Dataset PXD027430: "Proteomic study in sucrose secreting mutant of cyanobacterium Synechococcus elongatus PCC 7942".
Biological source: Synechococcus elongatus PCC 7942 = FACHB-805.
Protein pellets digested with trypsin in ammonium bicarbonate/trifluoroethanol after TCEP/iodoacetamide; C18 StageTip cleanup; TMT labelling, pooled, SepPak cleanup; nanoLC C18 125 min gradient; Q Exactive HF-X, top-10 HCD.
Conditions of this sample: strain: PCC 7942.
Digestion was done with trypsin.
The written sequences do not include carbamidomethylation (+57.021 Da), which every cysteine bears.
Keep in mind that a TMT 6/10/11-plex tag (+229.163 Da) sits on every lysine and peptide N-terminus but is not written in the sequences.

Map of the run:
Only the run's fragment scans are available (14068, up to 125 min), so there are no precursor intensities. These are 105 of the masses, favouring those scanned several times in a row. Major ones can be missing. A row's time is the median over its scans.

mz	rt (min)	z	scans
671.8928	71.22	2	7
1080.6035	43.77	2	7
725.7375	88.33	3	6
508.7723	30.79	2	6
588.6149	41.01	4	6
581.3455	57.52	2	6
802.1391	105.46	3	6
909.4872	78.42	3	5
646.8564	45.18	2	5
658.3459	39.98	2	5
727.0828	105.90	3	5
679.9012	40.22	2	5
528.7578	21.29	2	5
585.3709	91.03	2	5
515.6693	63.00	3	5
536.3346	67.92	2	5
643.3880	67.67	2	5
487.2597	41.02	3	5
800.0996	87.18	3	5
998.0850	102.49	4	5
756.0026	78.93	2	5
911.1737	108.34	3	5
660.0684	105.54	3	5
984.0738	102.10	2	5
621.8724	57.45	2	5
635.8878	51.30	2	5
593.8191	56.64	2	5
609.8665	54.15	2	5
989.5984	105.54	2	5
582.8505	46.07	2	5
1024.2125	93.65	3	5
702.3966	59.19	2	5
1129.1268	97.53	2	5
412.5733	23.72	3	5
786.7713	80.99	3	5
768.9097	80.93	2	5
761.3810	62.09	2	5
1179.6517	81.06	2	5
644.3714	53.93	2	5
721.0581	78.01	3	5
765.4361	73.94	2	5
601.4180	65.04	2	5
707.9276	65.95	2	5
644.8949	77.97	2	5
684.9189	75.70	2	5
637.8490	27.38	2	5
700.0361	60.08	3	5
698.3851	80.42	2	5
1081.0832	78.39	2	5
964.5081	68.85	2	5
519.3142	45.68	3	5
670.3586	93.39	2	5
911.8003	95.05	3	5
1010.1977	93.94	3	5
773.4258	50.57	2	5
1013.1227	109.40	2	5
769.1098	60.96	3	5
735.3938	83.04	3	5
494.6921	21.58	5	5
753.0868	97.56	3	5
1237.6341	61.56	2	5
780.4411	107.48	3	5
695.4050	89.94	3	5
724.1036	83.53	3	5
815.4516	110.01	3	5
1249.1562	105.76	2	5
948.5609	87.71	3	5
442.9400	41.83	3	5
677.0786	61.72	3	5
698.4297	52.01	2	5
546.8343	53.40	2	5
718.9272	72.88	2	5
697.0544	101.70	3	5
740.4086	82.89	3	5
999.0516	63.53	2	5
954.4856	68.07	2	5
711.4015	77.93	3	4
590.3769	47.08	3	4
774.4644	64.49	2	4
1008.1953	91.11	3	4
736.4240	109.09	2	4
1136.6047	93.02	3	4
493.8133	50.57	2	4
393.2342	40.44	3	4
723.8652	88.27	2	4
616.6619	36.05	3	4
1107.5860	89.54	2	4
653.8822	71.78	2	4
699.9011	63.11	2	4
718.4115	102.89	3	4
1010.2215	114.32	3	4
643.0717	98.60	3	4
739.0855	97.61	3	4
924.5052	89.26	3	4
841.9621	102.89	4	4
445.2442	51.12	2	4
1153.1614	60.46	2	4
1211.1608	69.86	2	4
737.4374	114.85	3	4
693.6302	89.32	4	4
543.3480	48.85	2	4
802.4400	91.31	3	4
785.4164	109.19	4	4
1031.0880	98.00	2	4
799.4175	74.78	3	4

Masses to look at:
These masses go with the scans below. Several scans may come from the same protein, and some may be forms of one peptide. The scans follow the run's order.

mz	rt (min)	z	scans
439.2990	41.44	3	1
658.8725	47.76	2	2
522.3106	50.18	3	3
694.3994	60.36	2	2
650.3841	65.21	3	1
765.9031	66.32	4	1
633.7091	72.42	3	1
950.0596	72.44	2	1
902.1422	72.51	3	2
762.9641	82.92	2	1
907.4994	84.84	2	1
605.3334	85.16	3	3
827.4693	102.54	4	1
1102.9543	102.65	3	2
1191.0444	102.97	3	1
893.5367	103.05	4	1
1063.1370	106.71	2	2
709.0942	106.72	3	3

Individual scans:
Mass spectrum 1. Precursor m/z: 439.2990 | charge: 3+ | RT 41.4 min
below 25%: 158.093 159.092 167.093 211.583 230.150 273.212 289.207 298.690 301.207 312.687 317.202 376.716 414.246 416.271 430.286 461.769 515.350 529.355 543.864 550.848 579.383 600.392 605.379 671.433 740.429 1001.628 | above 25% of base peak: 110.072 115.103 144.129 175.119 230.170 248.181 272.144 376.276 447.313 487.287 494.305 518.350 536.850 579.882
Best match: SVLAALKR (prob. 0.90)
Source protein: Flavoprotein (Synpcc7942_1809, Q31M80)
What each peak is:
230.170,cleaved tag
175.119,y(1)+
529.355,b(3)+
416.271,b(2)+
600.392,b(4)+
671.433,b(5)+
158.093,y(1)-NH3+
317.202,b(1)+
515.350,y(2)-NH3+
289.207,a(1)+

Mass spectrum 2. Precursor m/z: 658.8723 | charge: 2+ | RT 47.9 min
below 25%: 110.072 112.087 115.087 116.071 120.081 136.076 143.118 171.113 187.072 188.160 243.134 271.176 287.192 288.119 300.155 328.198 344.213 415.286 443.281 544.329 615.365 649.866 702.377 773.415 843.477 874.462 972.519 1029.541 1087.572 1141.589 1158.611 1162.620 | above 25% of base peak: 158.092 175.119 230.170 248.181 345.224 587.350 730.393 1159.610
Best match: GGVTADLEGLR (prob. 0.99)
Source protein: Small ribosomal subunit protein bS1 (rpsA, O33698)
What each peak is:
730.393,b(6)+
587.350,y(5)+
175.119,y(1)+
230.170,cleaved tag
345.224,y(3)+
158.092,y(1)-NH3+
443.281,b(3)+
1029.541,b(9)+
843.477,b(7)+
544.329,b(4)+
415.286,a(3)+
328.198,y(3)-NH3+
972.519,b(8)+
344.213,b(2)+
615.365,b(5)+
143.118,internal GL-CO
287.192,b(1)+
112.087,immonium R-NH3
874.462,y(8)+
300.155,internal ADL
171.113,internal GL
271.176,y(2)-NH3+
773.415,y(7)+
288.119,internal TAD
243.134,internal LE
702.377,y(6)+
649.866,p-H2O++
187.072,internal AD

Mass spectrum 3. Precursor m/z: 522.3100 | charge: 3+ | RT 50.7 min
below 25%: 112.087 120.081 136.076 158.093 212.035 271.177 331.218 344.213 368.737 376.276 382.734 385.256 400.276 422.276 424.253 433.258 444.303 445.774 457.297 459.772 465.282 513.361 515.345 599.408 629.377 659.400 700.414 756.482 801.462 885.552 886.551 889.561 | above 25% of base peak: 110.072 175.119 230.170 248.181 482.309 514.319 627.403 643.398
Best match: NLGLHTAFPPIR (prob. 0.99)
Source protein: Flavoprotein (Synpcc7942_1809, Q31M80)
What each peak is:
110.072,immonium H
175.119,y(1)+
230.170,cleaved tag
514.319,b(3)+
627.403,b(4)+
482.309,y(4)+
120.081,immonium F
599.408,a(4)+
801.462,y(7)+
465.282,y(4)-NH3+
424.253,b(6)-H2O++
457.297,b(2)+
700.414,y(6)+
158.093,y(1)-NH3+
344.213,b(1)+
629.377,y(5)+
382.734,b(5)++
459.772,b(7)-H2O++
385.256,y(3)+
112.087,immonium R-NH3
433.258,b(6)++
271.177,y(2)-NH3+

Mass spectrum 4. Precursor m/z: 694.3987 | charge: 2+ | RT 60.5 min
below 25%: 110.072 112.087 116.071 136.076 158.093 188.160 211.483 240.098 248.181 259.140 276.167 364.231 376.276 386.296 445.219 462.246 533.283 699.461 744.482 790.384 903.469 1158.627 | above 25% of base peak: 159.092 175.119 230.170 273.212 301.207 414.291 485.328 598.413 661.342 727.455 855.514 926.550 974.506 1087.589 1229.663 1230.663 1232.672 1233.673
Best match: ALALEQAWTR (prob. 0.99)
Source protein: Small ribosomal subunit protein bS1 (rpsA, O33698)
What each peak is:
230.170,cleaved tag
301.207,b(1)+
175.119,y(1)+
159.092,immonium W
485.328,b(3)+
598.413,b(4)+
414.291,b(2)+
727.455,b(5)+
855.514,b(6)+
273.212,a(1)+
661.342,y(5)+
1087.589,y(9)+
926.550,b(7)+
974.506,y(8)+
259.140,y(2)-NH3+
158.093,y(1)-NH3+
903.469,y(7)+
386.296,a(2)+
112.087,immonium R-NH3
445.219,y(3)-NH3+
790.384,y(6)+
533.283,y(4)+
276.167,y(2)+
699.461,a(5)+
462.246,y(3)+

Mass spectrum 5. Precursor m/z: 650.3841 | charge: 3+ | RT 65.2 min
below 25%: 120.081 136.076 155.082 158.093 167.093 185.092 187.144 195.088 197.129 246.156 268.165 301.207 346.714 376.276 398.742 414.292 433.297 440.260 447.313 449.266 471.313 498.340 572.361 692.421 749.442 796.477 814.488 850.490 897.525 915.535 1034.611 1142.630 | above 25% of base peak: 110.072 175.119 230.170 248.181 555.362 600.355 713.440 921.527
Best match: ALGEITTIATGHGPLLR (prob. 0.99)
Source protein: Flavoprotein (Synpcc7942_1809, Q31M80)
What each peak is:
600.355,b(4)+
230.170,cleaved tag
175.119,y(1)+
110.072,immonium H
921.527,y(9)+
555.362,y(5)+
713.440,b(5)+
850.490,y(8)+
749.442,y(7)+
897.525,b(7)-H2O+
796.477,b(6)-H2O+
471.313,b(3)+
814.488,b(6)+
915.535,b(7)+
301.207,b(1)+
414.292,b(2)+
692.421,y(6)+
572.361,a(4)+
158.093,y(1)-NH3+
498.340,y(4)+
1034.611,y(10)+
346.714,y(6)++
195.088,internal GH
155.082,internal GP
268.165,internal GPL
167.093,internal GH-CO

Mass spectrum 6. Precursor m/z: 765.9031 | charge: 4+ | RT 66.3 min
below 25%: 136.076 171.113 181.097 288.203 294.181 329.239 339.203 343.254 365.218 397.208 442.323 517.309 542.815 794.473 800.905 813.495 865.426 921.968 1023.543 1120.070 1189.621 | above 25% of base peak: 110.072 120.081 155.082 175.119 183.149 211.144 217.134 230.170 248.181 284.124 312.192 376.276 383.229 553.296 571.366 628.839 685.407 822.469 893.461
Best match: VLENHPGEILENVAELQASAADRAER (prob. 0.90)
Source protein: Small ribosomal subunit protein bS1 (rpsA, O33698)
What each peak is:
175.119,y(1)+
110.072,immonium H
230.170,cleaved tag
685.407,b(4)+
284.124,internal PGE
571.366,b(3)+
553.296,b(8)++
822.469,b(5)+
794.473,a(5)+
329.239,b(1)+
921.968,y(17)++
800.905,y(15)++
1120.070,y(21)++
865.426,y(16)++
397.208,internal PGEI
442.323,b(2)+

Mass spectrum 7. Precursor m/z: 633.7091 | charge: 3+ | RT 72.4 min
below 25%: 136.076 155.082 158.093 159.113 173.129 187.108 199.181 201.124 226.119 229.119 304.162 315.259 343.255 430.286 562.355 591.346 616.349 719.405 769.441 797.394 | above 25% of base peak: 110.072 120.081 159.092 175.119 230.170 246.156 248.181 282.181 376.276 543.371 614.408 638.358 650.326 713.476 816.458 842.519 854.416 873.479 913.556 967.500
Best match: LSLAVEAIGPQTTTIR (prob. 0.99)
Source protein: Flavoprotein (Synpcc7942_1809, Q31M80)
What each peak is:
614.408,b(4)+
230.170,cleaved tag
175.119,y(1)+
873.479,y(8)+
713.476,b(5)+
842.519,b(6)+
816.458,y(7)+
543.371,b(3)+
913.556,b(7)+
343.255,b(1)+
591.346,y(5)+
158.093,y(1)-NH3+
430.286,b(2)+
719.405,y(6)+
315.259,a(1)+

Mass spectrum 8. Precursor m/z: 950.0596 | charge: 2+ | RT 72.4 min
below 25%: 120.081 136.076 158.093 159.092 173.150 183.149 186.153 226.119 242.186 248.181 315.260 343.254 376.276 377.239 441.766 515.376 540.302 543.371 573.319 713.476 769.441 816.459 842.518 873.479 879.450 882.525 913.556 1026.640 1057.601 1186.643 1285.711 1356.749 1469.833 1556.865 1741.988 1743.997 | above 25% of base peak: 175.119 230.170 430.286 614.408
The same neutral mass as scan 7, at another charge and at about the same time. The peaks in common include that scan's b(3)+, b(4)+, b(5)+, b(6)+, b(7)+, y(1)+, y(7)+ and y(8)+.
Best match: LSLAVEAIGPQTTTIR (prob. 0.99)
Source protein: Flavoprotein (Synpcc7942_1809, Q31M80)
What each peak is:
230.170,cleaved tag
175.119,y(1)+
614.408,b(4)+
430.286,b(2)+
343.254,b(1)+
543.371,b(3)+
913.556,b(7)+
842.518,b(6)+
315.260,a(1)+
1556.865,y(15)+
1356.749,y(13)+
873.479,y(8)+
713.476,b(5)+
1057.601,y(10)+
1186.643,y(11)+
1285.711,y(12)+
1026.640,b(8)+
816.459,y(7)+
515.376,a(3)+
158.093,y(1)-NH3+
1469.833,y(14)+
226.119,internal PQ

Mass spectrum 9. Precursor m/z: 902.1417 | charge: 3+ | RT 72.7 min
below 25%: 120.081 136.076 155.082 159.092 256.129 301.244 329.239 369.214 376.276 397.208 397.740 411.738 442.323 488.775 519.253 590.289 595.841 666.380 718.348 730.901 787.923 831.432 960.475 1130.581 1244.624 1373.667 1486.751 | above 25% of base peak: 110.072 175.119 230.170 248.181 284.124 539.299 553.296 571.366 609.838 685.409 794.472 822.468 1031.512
Relative to scan 6, the neutral mass is about 356.18 Da lighter. Recurring here: scan 6's b(1)+, b(2)+, b(3)+, b(4)+, b(5)+, b(8)++ and y(1)+.
Best match: VLENHPGEILENVAELQASAADR (prob. 0.99)
Source protein: Small ribosomal subunit protein bS1 (rpsA, O33698)
What each peak is:
553.296,b(8)++
685.409,b(4)+
822.468,b(5)+
284.124,internal PGE
175.119,y(1)+
1031.512,y(10)+
110.072,immonium H
230.170,cleaved tag
609.838,b(9)++
794.472,a(5)+
571.366,b(3)+
397.208,internal PGEI
831.432,y(8)+
1373.667,y(13)+
155.082,internal PG
1244.624,y(12)+
411.738,b(5)++
488.775,b(7)++
787.923,b(12)++
329.239,b(1)+
960.475,y(9)+
730.901,b(11)++
1486.751,y(14)+
590.289,y(6)+
718.348,y(7)+
666.380,b(10)++
1130.581,y(11)+
442.323,b(2)+
519.253,y(5)+
301.244,a(1)+

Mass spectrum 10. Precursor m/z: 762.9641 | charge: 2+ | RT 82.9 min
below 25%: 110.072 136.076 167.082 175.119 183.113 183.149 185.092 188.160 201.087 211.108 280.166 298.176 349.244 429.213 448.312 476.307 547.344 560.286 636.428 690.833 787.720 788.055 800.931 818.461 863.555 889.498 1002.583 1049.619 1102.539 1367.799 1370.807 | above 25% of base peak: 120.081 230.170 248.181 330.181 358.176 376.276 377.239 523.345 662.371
Best match: FVADVGAIFK (prob. 0.99)
Source protein: Small ribosomal subunit protein bS1 (rpsA, O33698)
What each peak is:
230.170,cleaved tag
120.081,immonium F
662.371,b(4)+
377.239,b(1)+
523.345,y(2)+
376.276,y(1)+
476.307,b(2)+
889.498,b(7)+
349.244,a(1)+
863.555,y(6)+
818.461,b(6)+
1049.619,y(8)+
636.428,y(3)+
547.344,b(3)+
1002.583,b(8)+
448.312,a(2)+

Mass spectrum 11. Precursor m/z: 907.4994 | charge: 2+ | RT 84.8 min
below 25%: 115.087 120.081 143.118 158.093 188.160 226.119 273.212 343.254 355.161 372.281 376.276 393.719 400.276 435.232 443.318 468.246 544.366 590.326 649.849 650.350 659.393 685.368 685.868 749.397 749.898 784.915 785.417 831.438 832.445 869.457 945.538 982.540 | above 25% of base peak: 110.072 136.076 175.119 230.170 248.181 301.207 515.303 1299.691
Best match: AVDPQELIEAVSSAR (prob. 0.99)
Source protein: Flavoprotein (Synpcc7942_1809, Q31M80)
What each peak is:
230.170,cleaved tag
515.303,b(3)+
1299.691,y(12)+
301.207,b(1)+
175.119,y(1)+
273.212,a(1)+
400.276,b(2)+
590.326,y(6)+
650.350,y(12)++
158.093,y(1)-NH3+
226.119,internal PQ
355.161,internal PQE
869.457,b(6)+
372.281,a(2)+
468.246,internal PQEL
945.538,y(9)+
832.445,y(8)+
982.540,b(7)+

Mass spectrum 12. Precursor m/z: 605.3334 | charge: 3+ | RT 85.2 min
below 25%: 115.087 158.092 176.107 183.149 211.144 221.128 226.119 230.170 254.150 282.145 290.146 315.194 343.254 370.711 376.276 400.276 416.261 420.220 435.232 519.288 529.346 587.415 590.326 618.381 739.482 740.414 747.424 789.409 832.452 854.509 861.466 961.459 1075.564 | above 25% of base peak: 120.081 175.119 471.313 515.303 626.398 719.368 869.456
Same neutral mass as scan 11, at another charge and at about the same time. Shared peaks include scan 11's b(2)+, b(3)+, b(6)+, y(1)+, y(6)+ and y(8)+.
Best match: AVDPQELIEAVSSAR (prob. 0.99)
Source protein: Flavoprotein (Synpcc7942_1809, Q31M80)
What each peak is:
515.303,b(3)+
175.119,y(1)+
719.368,y(7)+
869.456,b(6)+
590.326,y(6)+
230.170,cleaved tag
832.452,y(8)+
740.414,b(5)+
420.220,y(4)+
519.288,y(5)+
400.276,b(2)+
158.092,y(1)-NH3+

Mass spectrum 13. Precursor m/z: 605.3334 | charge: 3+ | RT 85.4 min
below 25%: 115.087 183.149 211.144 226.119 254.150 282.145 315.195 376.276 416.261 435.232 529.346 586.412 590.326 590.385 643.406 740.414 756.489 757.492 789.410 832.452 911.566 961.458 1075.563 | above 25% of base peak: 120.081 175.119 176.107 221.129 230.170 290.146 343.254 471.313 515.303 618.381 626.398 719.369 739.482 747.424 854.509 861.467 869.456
The same precursor as scan 12 and at about the same time. Shared peaks include that scan's b(3)+, b(5)+, b(6)+, y(1)+, y(6)+, y(7)+ and y(8)+.
Best match: AVDPQELIEAVSSAR (prob. 0.99)
Source protein: Flavoprotein (Synpcc7942_1809, Q31M80)
What each peak is:
515.303,b(3)+
175.119,y(1)+
719.369,y(7)+
230.170,cleaved tag
869.456,b(6)+
590.326,y(6)+
832.452,y(8)+
740.414,b(5)+

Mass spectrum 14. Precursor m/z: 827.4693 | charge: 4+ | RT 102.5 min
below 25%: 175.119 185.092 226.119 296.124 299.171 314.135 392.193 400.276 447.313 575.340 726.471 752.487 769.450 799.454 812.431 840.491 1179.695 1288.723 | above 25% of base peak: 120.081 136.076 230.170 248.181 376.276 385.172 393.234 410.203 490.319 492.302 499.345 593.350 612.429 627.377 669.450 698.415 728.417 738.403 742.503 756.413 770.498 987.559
Best match: GIVLGTPPSQPSEAVATALSTIFAAAHNK (prob. 0.99)
Source protein: Flavoprotein (Synpcc7942_1809, Q31M80)
What each peak is:
770.498,b(6)+
230.170,cleaved tag
376.276,y(1)+
669.450,b(5)+
499.345,b(3)+
987.559,y(7)+
627.377,y(3)+
490.319,y(2)+
728.417,y(12)-NH3++
410.203,internal PPSQ
385.172,internal PSEA
120.081,immonium F
612.429,b(4)+
742.503,a(6)+
698.415,y(4)+
752.487,b(6)-H2O+
769.450,y(5)+
400.276,b(2)+
840.491,y(6)+
1288.723,y(10)+
226.119,internal QP
314.135,internal PSE
185.092,internal PS
296.124,internal PSE-H2O
1179.695,b(10)+

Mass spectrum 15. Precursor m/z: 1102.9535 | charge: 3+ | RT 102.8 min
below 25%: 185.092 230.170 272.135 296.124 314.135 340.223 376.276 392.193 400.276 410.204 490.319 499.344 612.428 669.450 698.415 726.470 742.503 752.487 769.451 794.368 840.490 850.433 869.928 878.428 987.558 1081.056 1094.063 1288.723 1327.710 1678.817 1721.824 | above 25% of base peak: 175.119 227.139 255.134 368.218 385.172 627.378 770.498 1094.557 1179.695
Same neutral mass as scan 14, at another charge and at about the same time. The peaks in common include scan 14's y(1)+, y(2)+, y(3)+, y(4)+, y(5)+, y(6)+, y(7)+ and y(10)+.
Best match: GIVLGTPPSQPSEAVATALSTIFAAAHNK (prob. 0.99)
Source protein: Flavoprotein (Synpcc7942_1809, Q31M80)
What each peak is:
770.498,b(6)+
1179.695,b(10)+
627.378,y(3)+
385.172,internal PSEA
490.319,y(2)+
987.558,y(7)+
230.170,cleaved tag
669.450,b(5)+
410.204,internal PPSQ
499.344,b(3)+
376.276,y(1)+
698.415,y(4)+
612.428,b(4)+
769.451,y(5)+
840.490,y(6)+
1288.723,y(10)+
742.503,a(6)+
400.276,b(2)+
314.135,internal PSE
752.487,b(6)-H2O+
296.124,internal PSE-H2O
185.092,internal PS

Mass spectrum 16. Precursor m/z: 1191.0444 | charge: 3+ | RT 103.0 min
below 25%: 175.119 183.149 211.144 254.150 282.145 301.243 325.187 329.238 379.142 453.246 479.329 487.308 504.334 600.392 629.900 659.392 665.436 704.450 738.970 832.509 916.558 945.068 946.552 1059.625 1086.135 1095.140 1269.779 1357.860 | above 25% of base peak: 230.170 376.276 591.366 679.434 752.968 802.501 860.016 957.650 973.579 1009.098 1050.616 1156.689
Best match: VTGLKPFGVFVDLGGATALLPINQISQK (prob. 0.99)
Source protein: Small ribosomal subunit protein bS1 (rpsA, O33698)
What each peak is:
1156.689,y(8)+
860.016,b(12)++
230.170,cleaved tag
591.366,y(3)+
376.276,y(1)+
752.968,b(10)++
679.434,b(9)++
957.650,b(5)+
1050.616,b(17)-H2O++
973.579,b(15)++
1009.098,b(16)++
802.501,b(11)++
946.552,y(6)+
945.068,b(14)++
704.450,y(4)+
329.238,b(1)+
916.558,b(13)++
1086.135,b(18)-H2O++
504.334,y(2)+
453.246,internal PINQ
629.900,b(8)++
479.329,b(5)++
183.149,internal LP-CO
1269.779,y(9)+
211.144,internal LP
832.509,y(5)+
301.243,a(1)+
325.187,internal PIN
600.392,b(4)+
1357.860,b(9)+
1095.140,b(18)++
487.308,b(3)+

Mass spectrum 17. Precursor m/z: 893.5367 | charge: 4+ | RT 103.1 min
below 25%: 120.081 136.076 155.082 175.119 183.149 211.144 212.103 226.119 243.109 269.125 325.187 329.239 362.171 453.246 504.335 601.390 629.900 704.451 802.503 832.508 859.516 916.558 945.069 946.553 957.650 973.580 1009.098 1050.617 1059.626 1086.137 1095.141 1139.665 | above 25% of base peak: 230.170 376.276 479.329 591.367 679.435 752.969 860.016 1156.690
The same neutral mass as scan 16, in a different charge state and at about the same time. Shared peaks include scan 16's b(18)++, y(1)+, y(2)+, y(3)+, y(4)+, y(5)+, y(6)+ and y(8)+.
Best match: VTGLKPFGVFVDLGGATALLPINQISQK (prob. 0.99)
Source protein: Small ribosomal subunit protein bS1 (rpsA, O33698)
What each peak is:
860.016,b(12)++
1156.690,y(8)+
591.367,y(3)+
679.435,b(9)++
752.969,b(10)++
230.170,cleaved tag
376.276,y(1)+
479.329,b(5)++
973.580,b(15)++
183.149,internal LP-CO
916.558,b(13)++
802.503,b(11)++
704.451,y(4)+
120.081,immonium F
945.069,b(14)++
211.144,internal LP
1050.617,b(17)-H2O++
1009.098,b(16)++
453.246,internal PINQ
946.553,y(6)+
504.335,y(2)+
629.900,b(8)++
1086.137,b(18)-H2O++
957.650,b(5)+
325.187,internal PIN
362.171,internal FVD
243.109,internal NQ
601.390,b(7)++
832.508,y(5)+
1139.665,y(8)-NH3+
1095.141,b(18)++
329.239,b(1)+

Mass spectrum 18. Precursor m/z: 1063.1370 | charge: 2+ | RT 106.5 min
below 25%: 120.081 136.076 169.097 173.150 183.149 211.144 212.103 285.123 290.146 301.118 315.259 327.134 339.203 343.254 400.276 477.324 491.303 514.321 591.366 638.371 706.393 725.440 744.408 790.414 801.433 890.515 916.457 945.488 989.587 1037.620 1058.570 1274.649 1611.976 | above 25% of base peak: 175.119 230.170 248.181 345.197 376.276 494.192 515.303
Best match: IGDPIQALVVAIDNTK (prob. 0.99)
Source protein: Small ribosomal subunit protein bS1 (rpsA, O33698)
What each peak is:
230.170,cleaved tag
515.303,b(3)+
376.276,y(1)+
591.366,y(3)+
343.254,b(1)+
890.515,y(6)+
315.259,a(1)+
339.203,internal PIQ
1037.620,b(8)+
706.393,y(4)+
725.440,b(5)+
477.324,y(2)+
400.276,b(2)+
989.587,y(7)+

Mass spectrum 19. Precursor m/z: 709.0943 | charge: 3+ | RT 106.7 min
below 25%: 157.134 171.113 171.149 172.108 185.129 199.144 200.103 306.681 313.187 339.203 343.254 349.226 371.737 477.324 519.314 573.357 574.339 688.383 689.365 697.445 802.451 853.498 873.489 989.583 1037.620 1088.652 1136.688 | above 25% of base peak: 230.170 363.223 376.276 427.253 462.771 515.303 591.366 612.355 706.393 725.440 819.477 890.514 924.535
Same neutral mass as scan 18, at another charge and at about the same time. The peaks in common include scan 18's b(5)+, b(8)+, y(1)+, y(2)+, y(3)+, y(4)+, y(6)+ and y(7)+.
Best match: IGDPIQALVVAIDNTK (prob. 0.99)
Source protein: Small ribosomal subunit protein bS1 (rpsA, O33698)
What each peak is:
515.303,b(3)+
725.440,b(5)+
924.535,b(7)+
612.355,b(4)+
706.393,y(4)+
591.366,y(3)+
376.276,y(1)+
230.170,cleaved tag
819.477,y(5)+
890.514,y(6)+
853.498,b(6)+
1037.620,b(8)+
477.324,y(2)+
989.583,y(7)+
200.103,internal QA
157.134,internal AL-CO
1136.688,b(9)+
574.339,y(3)-NH3+
689.365,y(4)-NH3+
697.445,a(5)+
185.129,internal AL
1088.652,y(8)+
172.108,internal QA-CO
199.144,internal VV
339.203,internal PIQ
873.489,y(6)-NH3+
313.187,internal IQA
688.383,y(4)-H2O+
573.357,y(3)-H2O+
802.451,y(5)-NH3+
171.113,internal VA
343.254,b(1)+
171.149,internal VV-CO

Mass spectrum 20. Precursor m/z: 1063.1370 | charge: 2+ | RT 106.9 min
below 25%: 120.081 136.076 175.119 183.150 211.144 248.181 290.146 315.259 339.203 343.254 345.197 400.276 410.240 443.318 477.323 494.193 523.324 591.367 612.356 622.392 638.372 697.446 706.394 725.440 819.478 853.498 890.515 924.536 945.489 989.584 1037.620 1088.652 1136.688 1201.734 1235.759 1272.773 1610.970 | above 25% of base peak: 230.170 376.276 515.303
Same precursor as scan 18 and at about the same time. Recurring here: that scan's b(5)+, b(8)+, y(1)+, y(2)+, y(3)+, y(4)+, y(6)+ and y(7)+.
Best match: IGDPIQALVVAIDNTK (prob. 0.99)
Source protein: Small ribosomal subunit protein bS1 (rpsA, O33698)
What each peak is:
515.303,b(3)+
230.170,cleaved tag
376.276,y(1)+
591.367,y(3)+
343.254,b(1)+
890.515,y(6)+
315.259,a(1)+
1610.970,y(13)+
1037.620,b(8)+
706.394,y(4)+
924.536,b(7)+
853.498,b(6)+
989.584,y(7)+
1136.688,b(9)+
339.203,internal PIQ
725.440,b(5)+
410.240,internal PIQA
477.323,y(2)+
1088.652,y(8)+
819.478,y(5)+
1235.759,b(10)+
400.276,b(2)+
697.446,a(5)+
523.324,internal PIQAL
1272.773,y(10)+
1201.734,y(9)+
612.356,b(4)+
211.144,internal PI
183.150,internal PI-CO
622.392,internal PIQALV

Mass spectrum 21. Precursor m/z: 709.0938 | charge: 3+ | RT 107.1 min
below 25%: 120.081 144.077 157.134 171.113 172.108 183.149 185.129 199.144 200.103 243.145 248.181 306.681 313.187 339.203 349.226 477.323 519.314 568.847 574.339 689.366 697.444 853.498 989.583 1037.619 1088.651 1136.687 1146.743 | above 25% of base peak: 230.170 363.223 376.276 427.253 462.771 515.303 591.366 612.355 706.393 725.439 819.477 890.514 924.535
Same neutral mass as scan 18, at another charge. Shared peaks include scan 18's b(5)+, b(8)+, y(1)+, y(2)+, y(3)+, y(4)+, y(6)+ and y(7)+.
Best match: IGDPIQALVVAIDNTK (prob. 0.99)
Source protein: Small ribosomal subunit protein bS1 (rpsA, O33698)
What each peak is:
725.439,b(5)+
924.535,b(7)+
515.303,b(3)+
612.355,b(4)+
706.393,y(4)+
591.366,y(3)+
376.276,y(1)+
230.170,cleaved tag
819.477,y(5)+
890.514,y(6)+
1037.619,b(8)+
853.498,b(6)+
989.583,y(7)+
477.323,y(2)+
200.103,internal QA
157.134,internal AL-CO
574.339,y(3)-NH3+
689.366,y(4)-NH3+
697.444,a(5)+
1136.687,b(9)+
1088.651,y(8)+
185.129,internal AL
339.203,internal PIQ
172.108,internal QA-CO
199.144,internal VV
313.187,internal IQA
171.113,internal VA

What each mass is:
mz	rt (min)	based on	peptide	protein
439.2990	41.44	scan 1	SVLAALKR	Flavoprotein (Q31M80)
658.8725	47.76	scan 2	GGVTADLEGLR	rpsA
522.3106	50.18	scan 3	NLGLHTAFPPIR	Flavoprotein (Q31M80)
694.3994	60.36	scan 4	ALALEQAWTR	rpsA
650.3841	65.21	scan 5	ALGEITTIATGHGPLLR	Flavoprotein (Q31M80)
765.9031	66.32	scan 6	VLENHPGEILENVAELQASAADRAER	rpsA
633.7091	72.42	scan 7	LSLAVEAIGPQTTTIR	Flavoprotein (Q31M80)
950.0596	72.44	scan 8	LSLAVEAIGPQTTTIR	Flavoprotein (Q31M80)
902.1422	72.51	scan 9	VLENHPGEILENVAELQASAADR	rpsA
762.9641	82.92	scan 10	FVADVGAIFK	rpsA
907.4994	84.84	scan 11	AVDPQELIEAVSSAR	Flavoprotein (Q31M80)
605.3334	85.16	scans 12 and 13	AVDPQELIEAVSSAR	Flavoprotein (Q31M80)
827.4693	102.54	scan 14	GIVLGTPPSQPSEAVATALSTIFAAAHNK	Flavoprotein (Q31M80)
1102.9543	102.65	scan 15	GIVLGTPPSQPSEAVATALSTIFAAAHNK	Flavoprotein (Q31M80)
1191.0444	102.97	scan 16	VTGLKPFGVFVDLGGATALLPINQISQK	rpsA
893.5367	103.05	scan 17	VTGLKPFGVFVDLGGATALLPINQISQK	rpsA
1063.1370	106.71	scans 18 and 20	IGDPIQALVVAIDNTK	rpsA
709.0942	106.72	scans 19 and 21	IGDPIQALVVAIDNTK	rpsA

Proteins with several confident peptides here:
- Scans 1, 3, 5, 7, 8, 11, 12, 13, 14 and 15: 6 peptides of Flavoprotein (Synpcc7942_1809, Q31M80). These scans cover residues 10-25, 213-220, 223-239, 299-342 and 367-378 of its 571 residues.
- Scans 2, 4, 6, 9, 10, 16, 17, 18, 19, 20 and 21: 7 peptides of Small ribosomal subunit protein bS1 (rpsA, O33698). These scans cover residues 98-107, 128-138, 200-253 and 262-287 of its 295 residues.